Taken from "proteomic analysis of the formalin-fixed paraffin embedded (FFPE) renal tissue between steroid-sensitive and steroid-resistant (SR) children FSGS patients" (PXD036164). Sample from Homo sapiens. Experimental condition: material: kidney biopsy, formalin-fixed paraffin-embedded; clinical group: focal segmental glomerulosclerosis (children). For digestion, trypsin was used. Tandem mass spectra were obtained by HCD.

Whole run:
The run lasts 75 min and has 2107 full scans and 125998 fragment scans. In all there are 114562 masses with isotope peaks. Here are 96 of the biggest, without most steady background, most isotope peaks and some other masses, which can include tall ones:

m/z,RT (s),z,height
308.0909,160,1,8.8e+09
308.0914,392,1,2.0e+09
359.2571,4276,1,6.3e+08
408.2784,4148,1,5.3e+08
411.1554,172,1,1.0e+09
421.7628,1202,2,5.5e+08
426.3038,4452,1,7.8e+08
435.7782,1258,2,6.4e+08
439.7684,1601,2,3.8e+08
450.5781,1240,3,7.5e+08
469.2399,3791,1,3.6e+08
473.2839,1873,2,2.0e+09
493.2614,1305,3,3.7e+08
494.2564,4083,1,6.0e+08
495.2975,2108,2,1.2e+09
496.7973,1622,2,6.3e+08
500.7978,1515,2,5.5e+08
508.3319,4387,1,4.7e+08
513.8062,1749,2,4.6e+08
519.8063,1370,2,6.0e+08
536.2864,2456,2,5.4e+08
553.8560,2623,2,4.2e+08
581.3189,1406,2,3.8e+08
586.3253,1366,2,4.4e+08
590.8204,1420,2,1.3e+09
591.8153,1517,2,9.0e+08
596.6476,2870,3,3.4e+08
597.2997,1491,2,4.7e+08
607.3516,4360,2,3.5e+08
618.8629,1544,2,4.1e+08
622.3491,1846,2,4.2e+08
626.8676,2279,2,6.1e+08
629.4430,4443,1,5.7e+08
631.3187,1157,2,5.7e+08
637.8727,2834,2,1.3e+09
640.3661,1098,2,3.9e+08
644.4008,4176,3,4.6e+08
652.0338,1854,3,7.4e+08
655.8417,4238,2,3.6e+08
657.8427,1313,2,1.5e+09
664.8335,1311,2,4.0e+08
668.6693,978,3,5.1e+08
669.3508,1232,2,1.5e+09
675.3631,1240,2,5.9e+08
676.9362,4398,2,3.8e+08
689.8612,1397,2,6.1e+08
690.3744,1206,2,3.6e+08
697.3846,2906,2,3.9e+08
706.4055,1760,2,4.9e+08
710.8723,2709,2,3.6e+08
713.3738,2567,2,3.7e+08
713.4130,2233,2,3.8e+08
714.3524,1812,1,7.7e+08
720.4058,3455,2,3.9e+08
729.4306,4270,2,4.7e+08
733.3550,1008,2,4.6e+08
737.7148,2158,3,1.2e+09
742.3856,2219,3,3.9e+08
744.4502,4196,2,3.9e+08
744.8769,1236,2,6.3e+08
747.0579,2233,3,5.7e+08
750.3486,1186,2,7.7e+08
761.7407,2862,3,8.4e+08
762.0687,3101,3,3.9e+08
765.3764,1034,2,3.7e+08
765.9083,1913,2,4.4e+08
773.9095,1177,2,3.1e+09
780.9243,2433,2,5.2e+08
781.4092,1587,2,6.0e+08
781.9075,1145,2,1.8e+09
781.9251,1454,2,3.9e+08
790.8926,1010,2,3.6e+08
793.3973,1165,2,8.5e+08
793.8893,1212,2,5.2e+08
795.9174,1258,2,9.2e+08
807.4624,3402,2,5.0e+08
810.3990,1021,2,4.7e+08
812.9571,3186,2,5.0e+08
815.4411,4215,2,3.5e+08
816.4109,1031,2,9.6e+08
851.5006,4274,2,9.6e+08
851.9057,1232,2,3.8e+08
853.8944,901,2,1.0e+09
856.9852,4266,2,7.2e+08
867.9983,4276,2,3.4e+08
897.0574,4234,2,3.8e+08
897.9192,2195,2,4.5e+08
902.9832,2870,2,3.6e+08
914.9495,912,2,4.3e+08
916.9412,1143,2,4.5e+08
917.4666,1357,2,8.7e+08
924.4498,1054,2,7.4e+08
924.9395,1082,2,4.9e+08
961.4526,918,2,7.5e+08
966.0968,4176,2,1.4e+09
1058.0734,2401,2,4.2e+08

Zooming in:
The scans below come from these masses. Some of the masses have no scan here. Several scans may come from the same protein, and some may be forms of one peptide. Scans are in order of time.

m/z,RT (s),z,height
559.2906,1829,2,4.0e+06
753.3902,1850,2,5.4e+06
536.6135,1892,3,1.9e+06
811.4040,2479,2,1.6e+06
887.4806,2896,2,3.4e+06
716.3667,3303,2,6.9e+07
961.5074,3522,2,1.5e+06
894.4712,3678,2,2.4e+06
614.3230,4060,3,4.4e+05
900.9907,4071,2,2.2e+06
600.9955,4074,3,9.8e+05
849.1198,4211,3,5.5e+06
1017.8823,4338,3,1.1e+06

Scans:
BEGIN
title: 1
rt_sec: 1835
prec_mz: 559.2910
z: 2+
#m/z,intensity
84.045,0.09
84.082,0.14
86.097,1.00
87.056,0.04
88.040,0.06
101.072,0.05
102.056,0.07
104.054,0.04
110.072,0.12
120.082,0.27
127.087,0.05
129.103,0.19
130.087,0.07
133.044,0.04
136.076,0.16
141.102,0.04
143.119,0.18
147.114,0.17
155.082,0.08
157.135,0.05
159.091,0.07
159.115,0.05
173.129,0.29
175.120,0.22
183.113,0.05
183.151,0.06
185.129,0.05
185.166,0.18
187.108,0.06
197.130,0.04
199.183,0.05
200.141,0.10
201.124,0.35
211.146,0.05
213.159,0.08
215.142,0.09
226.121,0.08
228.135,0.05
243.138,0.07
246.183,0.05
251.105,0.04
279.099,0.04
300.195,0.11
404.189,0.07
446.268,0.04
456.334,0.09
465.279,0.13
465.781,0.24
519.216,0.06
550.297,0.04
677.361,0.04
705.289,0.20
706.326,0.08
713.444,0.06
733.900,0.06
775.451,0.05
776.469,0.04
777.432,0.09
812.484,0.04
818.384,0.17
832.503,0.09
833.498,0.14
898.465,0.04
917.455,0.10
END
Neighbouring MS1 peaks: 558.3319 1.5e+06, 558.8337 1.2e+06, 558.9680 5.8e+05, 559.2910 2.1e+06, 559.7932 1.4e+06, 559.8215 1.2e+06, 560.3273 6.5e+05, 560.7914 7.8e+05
Annotation: imm. L/I 86.097; imm. N 87.056; imm. D 88.040; imm. W 159.091; a2 173.129; y1 175.120; b2-H2O 183.113; b2 201.124; y4-H2O++ 251.105; b3 300.195; y3 404.189; y4 519.216; y5 705.289; y6 818.384; y7 917.455
Candidate peptides:
- SLVIWDNDR - 99%
From: Retinoid-binding protein 7 (RBP7, Q96R05)

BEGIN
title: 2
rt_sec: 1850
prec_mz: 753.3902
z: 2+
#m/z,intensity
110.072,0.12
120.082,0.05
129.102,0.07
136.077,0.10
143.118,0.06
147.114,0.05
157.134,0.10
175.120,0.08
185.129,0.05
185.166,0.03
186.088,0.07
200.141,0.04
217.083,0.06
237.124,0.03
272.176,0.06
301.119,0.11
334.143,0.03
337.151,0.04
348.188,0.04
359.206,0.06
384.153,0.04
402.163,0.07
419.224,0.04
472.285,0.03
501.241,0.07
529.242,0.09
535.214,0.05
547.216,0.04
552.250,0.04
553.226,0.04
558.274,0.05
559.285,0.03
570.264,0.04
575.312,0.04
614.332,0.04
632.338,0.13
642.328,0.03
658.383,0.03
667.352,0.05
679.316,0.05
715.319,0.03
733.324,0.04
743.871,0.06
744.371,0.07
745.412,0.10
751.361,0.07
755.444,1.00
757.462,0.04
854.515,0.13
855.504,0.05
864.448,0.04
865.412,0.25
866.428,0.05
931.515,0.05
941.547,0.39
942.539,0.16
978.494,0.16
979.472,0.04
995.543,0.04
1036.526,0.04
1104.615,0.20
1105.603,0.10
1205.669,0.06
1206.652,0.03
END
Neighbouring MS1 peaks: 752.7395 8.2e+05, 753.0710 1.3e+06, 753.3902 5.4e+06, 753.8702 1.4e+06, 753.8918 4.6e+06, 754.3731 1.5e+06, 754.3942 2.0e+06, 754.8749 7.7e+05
Annotation: imm. Y 136.077; y1 175.120; b3 186.088; DT internal 217.083; y2 272.176; b4 301.119; y3 359.206; b5-H2O 384.153; b5 402.163; y4 472.285; b6-H2O 547.216; y6 658.383; b8-H2O 733.324; prec-H2O++ 744.371; y7 755.444; y8 854.515; y9 941.547; y10 1104.615; y11 1205.669
Candidate peptides:
- GGADTYSVPSVLSPR - 99%
From: Nidogen-1 (NID1, P14543)

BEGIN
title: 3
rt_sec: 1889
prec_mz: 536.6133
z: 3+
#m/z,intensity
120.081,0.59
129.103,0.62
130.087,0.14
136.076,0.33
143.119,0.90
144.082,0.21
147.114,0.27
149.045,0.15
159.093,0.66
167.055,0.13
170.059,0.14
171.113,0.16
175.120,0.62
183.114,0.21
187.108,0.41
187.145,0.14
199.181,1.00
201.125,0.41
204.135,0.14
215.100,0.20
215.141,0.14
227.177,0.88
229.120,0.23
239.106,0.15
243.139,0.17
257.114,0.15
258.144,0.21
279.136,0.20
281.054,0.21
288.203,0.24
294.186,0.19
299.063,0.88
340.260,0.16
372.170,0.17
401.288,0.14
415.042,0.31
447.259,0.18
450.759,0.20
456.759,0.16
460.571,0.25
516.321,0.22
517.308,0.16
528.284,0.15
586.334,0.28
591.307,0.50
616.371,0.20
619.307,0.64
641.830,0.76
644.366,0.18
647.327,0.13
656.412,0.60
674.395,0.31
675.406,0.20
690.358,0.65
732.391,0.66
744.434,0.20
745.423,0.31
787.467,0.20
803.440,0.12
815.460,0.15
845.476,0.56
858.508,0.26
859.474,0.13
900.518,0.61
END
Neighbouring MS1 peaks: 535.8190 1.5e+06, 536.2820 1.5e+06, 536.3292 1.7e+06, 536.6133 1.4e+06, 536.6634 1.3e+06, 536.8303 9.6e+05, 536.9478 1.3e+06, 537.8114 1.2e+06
Annotation: imm. F 120.081; y1 175.120; a2 201.125; b2 229.120; y10++ 591.307; y11++ 641.830; y12++ 690.358
Candidate peptides:
- LDPTGTFEK[Methyl]EMIGR - 20%
- LDPTGTFE[Methyl]KEMIGR - 5%
- LDPTGTFEKE[Methyl]MIGR - 5%
- something unlisted - 70%
Too few site-determining ions to place the modification firmly.
From: 2,4-dienoyl-CoA reductase [(3E)-enoyl-CoA-producing], mitochondrial (DECR1, Q16698), if the peptide is right

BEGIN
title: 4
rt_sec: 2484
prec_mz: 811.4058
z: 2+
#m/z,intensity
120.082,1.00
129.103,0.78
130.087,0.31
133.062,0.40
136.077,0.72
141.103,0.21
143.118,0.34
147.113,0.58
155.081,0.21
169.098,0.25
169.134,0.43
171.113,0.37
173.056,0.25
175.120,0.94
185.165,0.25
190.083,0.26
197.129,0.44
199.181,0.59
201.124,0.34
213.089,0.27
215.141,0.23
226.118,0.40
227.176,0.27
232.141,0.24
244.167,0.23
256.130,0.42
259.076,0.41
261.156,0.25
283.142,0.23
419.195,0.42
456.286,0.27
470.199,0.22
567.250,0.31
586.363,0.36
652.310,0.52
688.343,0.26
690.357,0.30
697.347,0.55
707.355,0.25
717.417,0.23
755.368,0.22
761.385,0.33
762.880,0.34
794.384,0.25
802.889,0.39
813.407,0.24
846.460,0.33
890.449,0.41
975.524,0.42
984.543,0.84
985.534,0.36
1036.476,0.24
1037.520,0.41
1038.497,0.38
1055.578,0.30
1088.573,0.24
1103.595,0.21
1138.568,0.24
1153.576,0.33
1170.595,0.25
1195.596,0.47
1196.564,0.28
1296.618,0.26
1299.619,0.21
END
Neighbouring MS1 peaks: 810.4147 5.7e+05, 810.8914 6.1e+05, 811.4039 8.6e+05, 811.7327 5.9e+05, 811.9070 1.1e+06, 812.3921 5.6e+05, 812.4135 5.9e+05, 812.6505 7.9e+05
Annotation: imm. F 120.082; y1 175.120; a2 201.124; y2 232.141; PTG internal 256.130; y12-H2O++ 688.343; y12++ 697.347; y6 761.385; prec-NH3++ 802.889; y7 890.449; y8 1037.520; y9 1138.568; y10 1195.596; y11 1296.618
Candidate peptides:
- LDPTGTFEK[Formyl]EMIGR - 85%
- something unlisted - 15%
From: 2,4-dienoyl-CoA reductase [(3E)-enoyl-CoA-producing], mitochondrial (DECR1, Q16698)

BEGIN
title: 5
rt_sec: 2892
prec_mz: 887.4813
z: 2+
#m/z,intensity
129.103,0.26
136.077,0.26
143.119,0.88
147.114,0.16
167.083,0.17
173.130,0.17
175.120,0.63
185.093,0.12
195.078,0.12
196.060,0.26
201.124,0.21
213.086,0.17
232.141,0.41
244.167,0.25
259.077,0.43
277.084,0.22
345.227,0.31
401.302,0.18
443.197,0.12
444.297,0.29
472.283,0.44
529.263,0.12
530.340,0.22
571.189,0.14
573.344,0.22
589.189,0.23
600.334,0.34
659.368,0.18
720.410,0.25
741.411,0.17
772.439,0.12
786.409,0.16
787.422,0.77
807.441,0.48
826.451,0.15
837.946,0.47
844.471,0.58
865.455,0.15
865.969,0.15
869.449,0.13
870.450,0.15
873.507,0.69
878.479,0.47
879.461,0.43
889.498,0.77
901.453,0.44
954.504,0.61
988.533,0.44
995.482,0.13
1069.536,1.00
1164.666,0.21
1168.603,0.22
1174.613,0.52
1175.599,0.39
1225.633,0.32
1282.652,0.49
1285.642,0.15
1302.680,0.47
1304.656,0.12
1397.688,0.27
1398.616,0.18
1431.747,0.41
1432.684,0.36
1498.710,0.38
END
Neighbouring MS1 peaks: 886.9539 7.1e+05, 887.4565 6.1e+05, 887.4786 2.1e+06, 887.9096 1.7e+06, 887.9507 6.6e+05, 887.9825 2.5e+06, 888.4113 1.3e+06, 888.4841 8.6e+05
Annotation: a2 173.130; y1 175.120; b2 201.124; b4 472.283; y4 530.340; b5 600.334; y5 659.368; b6 786.409; y12++ 787.422; y13++ 837.946; y7 873.507; prec-H2O++ 878.479; b7 901.453; y8 988.533; y9 1174.613; y10-NH3 1285.642; y10 1302.680
Candidate peptides:
- VTK[Methyl]EQWDTIEELIR - 65%
- VTKE[Methyl]QWDTIEELIR - 25%
Too few site-determining ions to place the modification firmly.
From: 2,4-dienoyl-CoA reductase [(3E)-enoyl-CoA-producing], mitochondrial (DECR1, Q16698)

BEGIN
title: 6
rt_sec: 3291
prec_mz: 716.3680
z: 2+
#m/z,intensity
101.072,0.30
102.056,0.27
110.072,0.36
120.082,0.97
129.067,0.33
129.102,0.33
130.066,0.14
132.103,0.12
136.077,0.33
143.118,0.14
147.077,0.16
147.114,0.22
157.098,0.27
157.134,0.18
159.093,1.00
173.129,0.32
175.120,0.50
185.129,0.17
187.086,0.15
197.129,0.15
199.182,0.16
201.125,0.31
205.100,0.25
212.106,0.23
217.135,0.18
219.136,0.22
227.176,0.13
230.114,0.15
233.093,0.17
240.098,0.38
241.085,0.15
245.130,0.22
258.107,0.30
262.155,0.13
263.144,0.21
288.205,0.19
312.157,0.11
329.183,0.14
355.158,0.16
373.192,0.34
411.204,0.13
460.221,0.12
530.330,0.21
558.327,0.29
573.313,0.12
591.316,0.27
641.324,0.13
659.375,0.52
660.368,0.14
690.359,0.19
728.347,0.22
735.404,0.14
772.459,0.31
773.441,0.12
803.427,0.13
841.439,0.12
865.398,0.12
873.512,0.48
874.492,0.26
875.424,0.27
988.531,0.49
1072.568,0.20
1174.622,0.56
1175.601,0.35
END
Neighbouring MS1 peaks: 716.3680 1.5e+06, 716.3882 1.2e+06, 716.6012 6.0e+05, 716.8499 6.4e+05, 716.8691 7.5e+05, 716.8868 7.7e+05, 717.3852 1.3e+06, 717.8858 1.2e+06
Annotation: imm. Q 101.072; a1 102.056; imm. W 159.093; y1 175.120; a2 230.114; b2-H2O 240.098; b2-NH3 241.085; b2 258.107; y2 288.205; y4 530.330; y5 659.375; y6 772.459; y7 873.512; y8 988.531; y9 1174.622
Candidate peptides:
- EQWDTIEELIR - 99%
From: 2,4-dienoyl-CoA reductase [(3E)-enoyl-CoA-producing], mitochondrial (DECR1, Q16698)

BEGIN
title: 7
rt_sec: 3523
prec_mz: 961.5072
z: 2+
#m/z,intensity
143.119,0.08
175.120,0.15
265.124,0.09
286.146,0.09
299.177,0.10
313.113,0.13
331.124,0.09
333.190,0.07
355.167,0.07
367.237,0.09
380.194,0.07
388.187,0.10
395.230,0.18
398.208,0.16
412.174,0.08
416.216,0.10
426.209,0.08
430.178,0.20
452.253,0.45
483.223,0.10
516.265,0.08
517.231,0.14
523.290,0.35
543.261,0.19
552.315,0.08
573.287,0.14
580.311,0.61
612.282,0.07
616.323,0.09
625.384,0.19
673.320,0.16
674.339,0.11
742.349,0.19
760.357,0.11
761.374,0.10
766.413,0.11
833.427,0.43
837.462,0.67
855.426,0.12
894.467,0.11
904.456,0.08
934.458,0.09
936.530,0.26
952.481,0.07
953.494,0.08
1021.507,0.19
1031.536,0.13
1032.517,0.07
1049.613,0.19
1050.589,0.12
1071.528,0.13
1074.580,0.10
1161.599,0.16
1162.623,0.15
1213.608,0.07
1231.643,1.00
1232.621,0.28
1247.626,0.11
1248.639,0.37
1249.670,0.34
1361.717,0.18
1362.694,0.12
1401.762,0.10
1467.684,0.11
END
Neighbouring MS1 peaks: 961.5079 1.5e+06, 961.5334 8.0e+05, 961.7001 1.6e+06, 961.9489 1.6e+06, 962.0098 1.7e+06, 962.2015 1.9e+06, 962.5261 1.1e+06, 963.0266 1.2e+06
Annotation: y1 175.120; y3 333.190; b4-H2O 430.178; b5-H2O 543.261; b7 761.374; y7 833.427; y8 904.456; prec-H2O++ 952.481; y10 1074.580; y11 1161.599; y12 1248.639; y13 1361.717
Candidate peptides:
- [Carbamidomethyl]-GMTTLLSSLGAQC[Carbamidomethyl]VIASR - 30%
- something unlisted - 70%
From: 2,4-dienoyl-CoA reductase [(3E)-enoyl-CoA-producing], mitochondrial (DECR1, Q16698), if the peptide is right

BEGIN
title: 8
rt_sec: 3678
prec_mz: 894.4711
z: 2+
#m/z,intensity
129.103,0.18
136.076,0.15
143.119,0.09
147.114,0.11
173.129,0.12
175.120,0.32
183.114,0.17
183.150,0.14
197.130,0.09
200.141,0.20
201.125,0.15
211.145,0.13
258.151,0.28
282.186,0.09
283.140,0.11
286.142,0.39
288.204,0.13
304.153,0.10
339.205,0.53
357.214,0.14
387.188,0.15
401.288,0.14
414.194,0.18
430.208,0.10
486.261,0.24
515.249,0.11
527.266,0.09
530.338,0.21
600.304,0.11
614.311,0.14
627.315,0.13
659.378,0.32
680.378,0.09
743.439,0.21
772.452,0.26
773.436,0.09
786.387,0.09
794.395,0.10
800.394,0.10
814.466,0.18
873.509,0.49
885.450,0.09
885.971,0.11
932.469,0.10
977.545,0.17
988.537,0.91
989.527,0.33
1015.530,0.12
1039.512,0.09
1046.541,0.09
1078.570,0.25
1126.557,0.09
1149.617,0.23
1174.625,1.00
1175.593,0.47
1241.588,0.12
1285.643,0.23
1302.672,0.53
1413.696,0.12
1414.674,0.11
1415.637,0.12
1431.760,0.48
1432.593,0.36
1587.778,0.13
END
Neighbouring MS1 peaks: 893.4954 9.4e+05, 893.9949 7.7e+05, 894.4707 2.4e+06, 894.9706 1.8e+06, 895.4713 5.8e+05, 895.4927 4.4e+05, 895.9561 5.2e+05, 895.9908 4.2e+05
Relative to scan 6, the neutral mass is about 356.21 Da heavier. The peaks in common include scan 6's y1, y2, y4, y5, y6, y7, y8 and y9. Shifted by that mass: that scan's b2 to 614.311 (b5 here).
Annotation: a2 173.129; y1 175.120; b2-H2O 183.114; b2 201.125; K[Formyl]E internal 286.142; y2 288.204; b3-H2O 339.205; b3 357.214; TK[Formyl]E internal 387.188; y3 401.288; b4 486.261; TK[Formyl]EQ internal 515.249; y4 530.338; b5 614.311; y5 659.378; y6 772.452; y12++ 794.395; b6 800.394; y7 873.509; prec-H2O++ 885.450; y8 988.537; y9 1174.625; b10-NH3 1241.588; y10-NH3 1285.643; y10 1302.672; y11-H2O 1413.696; y11-NH3 1414.674; y12 1587.778
Candidate peptides:
- VTK[Formyl]EQWDTIEELIR - 90%
From: 2,4-dienoyl-CoA reductase [(3E)-enoyl-CoA-producing], mitochondrial (DECR1, Q16698)

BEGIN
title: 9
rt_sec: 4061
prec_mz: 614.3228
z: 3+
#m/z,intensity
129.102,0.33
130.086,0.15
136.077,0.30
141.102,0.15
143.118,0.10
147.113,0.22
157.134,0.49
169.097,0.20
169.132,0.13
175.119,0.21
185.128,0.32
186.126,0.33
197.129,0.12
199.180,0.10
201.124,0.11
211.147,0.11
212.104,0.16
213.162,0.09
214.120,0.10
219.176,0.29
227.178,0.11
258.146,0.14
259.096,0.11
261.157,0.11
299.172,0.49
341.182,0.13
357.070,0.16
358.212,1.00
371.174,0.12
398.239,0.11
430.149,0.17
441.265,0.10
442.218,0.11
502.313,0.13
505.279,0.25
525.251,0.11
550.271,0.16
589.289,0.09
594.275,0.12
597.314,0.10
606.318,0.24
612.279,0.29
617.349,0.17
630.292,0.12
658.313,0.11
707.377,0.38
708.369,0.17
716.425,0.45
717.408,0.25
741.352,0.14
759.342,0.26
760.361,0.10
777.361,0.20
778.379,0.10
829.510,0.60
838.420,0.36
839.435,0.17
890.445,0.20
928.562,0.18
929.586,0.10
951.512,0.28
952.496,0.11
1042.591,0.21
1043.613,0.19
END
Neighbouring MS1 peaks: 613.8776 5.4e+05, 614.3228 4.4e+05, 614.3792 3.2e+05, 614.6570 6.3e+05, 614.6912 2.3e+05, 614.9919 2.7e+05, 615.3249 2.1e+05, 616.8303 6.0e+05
Annotation: y1-H2O 129.102; y1-NH3 130.086; a2 141.102; y1 147.113; b2 169.097; y2 261.157; y3-NH3 341.182; y3 358.212; b4 371.174; b5 442.218; y4 505.279; b6-H2O 525.251; y5-NH3 589.289; y10-H2O++ 597.314; y5 606.318; b7-H2O 612.279; b7 630.292; y6 707.377; b8-H2O 759.342; b8 777.361; y7 838.420; b9 890.445; y8 951.512
Candidate peptides:
- PAMAATSFILMTTFPNK - 99%
From: NSFL1 cofactor p47 (NSFL1C, Q9UNZ2)

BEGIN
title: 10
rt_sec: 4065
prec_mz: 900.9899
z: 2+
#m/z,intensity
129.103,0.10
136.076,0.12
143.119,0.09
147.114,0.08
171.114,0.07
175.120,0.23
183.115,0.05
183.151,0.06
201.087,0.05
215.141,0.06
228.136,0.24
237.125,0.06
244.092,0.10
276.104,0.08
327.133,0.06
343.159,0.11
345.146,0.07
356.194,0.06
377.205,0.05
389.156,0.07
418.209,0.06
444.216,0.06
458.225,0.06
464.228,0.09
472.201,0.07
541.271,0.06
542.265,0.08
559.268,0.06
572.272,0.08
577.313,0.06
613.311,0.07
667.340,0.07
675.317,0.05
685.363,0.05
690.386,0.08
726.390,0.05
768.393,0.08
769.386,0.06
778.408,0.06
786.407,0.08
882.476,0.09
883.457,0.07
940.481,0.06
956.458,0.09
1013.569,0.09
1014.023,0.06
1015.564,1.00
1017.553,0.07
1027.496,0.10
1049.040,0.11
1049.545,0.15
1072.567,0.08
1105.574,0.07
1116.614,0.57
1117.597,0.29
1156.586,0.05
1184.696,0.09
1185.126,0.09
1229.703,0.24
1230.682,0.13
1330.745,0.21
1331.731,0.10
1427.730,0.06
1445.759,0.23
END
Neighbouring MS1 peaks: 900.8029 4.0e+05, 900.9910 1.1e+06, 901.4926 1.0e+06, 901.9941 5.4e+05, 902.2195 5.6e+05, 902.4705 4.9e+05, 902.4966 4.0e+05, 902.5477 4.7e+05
Annotation: AV-CO internal 143.119; AV internal 171.114; y1 175.120; TL internal 215.141; b3 228.136; QD internal 244.092; b4 356.194; QDTL internal 458.225; y4 464.228; b6 572.272; y5 577.313; b7-H2O 667.340; b7 685.363; y6 690.386; b8-H2O 768.393; b8-NH3 769.386; y14-H2O++ 778.408; b8 786.407; b9 883.457; y9 1015.564; y10 1116.614; y11 1229.703; y12 1330.745; y13-H2O 1427.730; y13 1445.759
Candidate peptides:
- GAVQDTLTPEVLLSAMR - 99%
From: Solute carrier family 22 member 12 (SLC22A12, Q96S37)

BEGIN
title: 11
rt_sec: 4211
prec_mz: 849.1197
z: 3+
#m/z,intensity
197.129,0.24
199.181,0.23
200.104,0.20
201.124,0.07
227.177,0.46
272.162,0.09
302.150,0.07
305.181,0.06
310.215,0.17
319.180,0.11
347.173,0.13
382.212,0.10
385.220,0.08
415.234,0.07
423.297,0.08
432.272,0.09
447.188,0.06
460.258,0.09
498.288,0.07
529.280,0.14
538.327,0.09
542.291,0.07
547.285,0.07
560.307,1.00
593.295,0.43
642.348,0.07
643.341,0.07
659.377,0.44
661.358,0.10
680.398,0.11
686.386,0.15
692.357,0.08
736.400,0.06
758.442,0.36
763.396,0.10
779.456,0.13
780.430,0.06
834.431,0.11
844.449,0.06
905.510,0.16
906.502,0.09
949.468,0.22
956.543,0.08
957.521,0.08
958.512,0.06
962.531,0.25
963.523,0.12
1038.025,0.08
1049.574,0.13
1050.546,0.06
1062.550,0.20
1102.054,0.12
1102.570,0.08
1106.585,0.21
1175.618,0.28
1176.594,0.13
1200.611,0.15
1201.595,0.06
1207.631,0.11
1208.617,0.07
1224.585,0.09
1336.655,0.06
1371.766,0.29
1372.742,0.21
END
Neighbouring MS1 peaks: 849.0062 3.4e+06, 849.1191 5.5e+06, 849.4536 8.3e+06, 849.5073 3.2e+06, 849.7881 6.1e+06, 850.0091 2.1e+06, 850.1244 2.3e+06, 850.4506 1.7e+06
Annotation: VP internal 197.129; b3 200.104; y2-NH3 201.124; y3 305.181; a4 319.180; b4 347.173; b5 460.258; b6-H2O 529.280; y6-H2O 542.291; b6 547.285; y6 560.307; b7-H2O 642.348; y7 659.377; y8 758.442; b9-H2O 844.449; y9 905.510; y10 962.531; y11 1049.574; y12 1106.585; y24-NH3++ 1200.611; y13 1207.631; y14 1336.655
Candidate peptides:
- GAAFLSITTIYAETGSGFVVPSASAK - 99%
From: 2,4-dienoyl-CoA reductase [(3E)-enoyl-CoA-producing], mitochondrial (DECR1, Q16698)

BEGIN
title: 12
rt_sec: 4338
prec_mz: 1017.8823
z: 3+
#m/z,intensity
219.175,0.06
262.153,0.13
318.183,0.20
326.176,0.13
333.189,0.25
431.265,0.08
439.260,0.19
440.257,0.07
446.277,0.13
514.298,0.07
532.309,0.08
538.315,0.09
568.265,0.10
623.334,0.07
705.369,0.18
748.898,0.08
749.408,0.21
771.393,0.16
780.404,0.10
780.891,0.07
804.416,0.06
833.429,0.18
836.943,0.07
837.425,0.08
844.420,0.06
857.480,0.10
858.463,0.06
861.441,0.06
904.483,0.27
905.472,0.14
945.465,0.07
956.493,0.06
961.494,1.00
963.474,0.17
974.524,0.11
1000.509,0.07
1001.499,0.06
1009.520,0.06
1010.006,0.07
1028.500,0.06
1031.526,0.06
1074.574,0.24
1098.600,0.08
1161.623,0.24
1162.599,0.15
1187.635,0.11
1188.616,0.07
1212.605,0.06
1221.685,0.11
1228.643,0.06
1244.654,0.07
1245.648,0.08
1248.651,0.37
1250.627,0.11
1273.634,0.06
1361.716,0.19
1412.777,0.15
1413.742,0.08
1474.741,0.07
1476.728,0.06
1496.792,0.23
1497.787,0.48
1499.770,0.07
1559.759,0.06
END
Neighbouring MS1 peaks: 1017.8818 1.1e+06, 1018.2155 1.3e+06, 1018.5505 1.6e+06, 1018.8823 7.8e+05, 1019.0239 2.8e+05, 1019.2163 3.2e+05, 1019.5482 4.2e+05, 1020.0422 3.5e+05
Annotation: y2 262.153; b3 318.183; y3 333.189; b4 431.265; y4 446.277; b5-H2O 514.298; b5 532.309; y6 705.369; b17-H2O++ 780.404; b17-NH3++ 780.891; b9 804.416; y7 833.429; b18-H2O++ 836.943; b18-NH3++ 837.425; b10 861.441; y8 904.483; y9 961.494; b11 974.524; y10 1074.574; y11 1161.623; b13 1187.635; b14 1244.654; b14 isotope 1245.648; y12 1248.651; y13 1361.716; b16 1476.728; b17-H2O 1559.759
Candidate peptides:
- VAFITGGGTGLGK[Formyl]GMTTLLSSLGAQC[Carbamidomethyl]VIASR - 90%
From: 2,4-dienoyl-CoA reductase [(3E)-enoyl-CoA-producing], mitochondrial (DECR1, Q16698)

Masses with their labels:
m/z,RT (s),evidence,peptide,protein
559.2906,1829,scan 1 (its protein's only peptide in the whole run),SLVIWDNDR,RBP7 (rests on one peptide)
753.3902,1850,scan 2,GGADTYSVPSVLSPR,NID1
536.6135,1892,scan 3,LDPTGTFEK[Methyl]EMIGR (only a guess),"DECR1, if the peptide is right"
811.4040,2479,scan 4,LDPTGTFEK[Formyl]EMIGR,DECR1
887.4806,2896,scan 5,VTK[Methyl]EQWDTIEELIR (site uncertain),DECR1
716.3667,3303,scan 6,EQWDTIEELIR,DECR1
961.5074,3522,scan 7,[Carbamidomethyl]-GMTTLLSSLGAQC[Carbamidomethyl]VIASR (only a guess),"DECR1, if the peptide is right"
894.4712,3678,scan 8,VTK[Formyl]EQWDTIEELIR,DECR1
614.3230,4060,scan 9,PAMAATSFILMTTFPNK,NSFL1C
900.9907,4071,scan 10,GAVQDTLTPEVLLSAMR,SLC22A12
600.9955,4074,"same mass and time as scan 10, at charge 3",GAVQDTLTPEVLLSAMR,SLC22A12
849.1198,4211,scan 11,GAAFLSITTIYAETGSGFVVPSASAK,DECR1
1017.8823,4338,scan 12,VAFITGGGTGLGK[Formyl]GMTTLLSSLGAQC[Carbamidomethyl]VIASR,DECR1

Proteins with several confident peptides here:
- Scans 4, 5, 6, 8, 11 and 12: 5 peptides of 2,4-dienoyl-CoA reductase [(3E)-enoyl-CoA-producing], mitochondrial (DECR1, Q16698). These scans cover residues 61-91, 189-214, 252-265 and 317-330 of its 335 residues. Scans 3 and 7 may belong here too.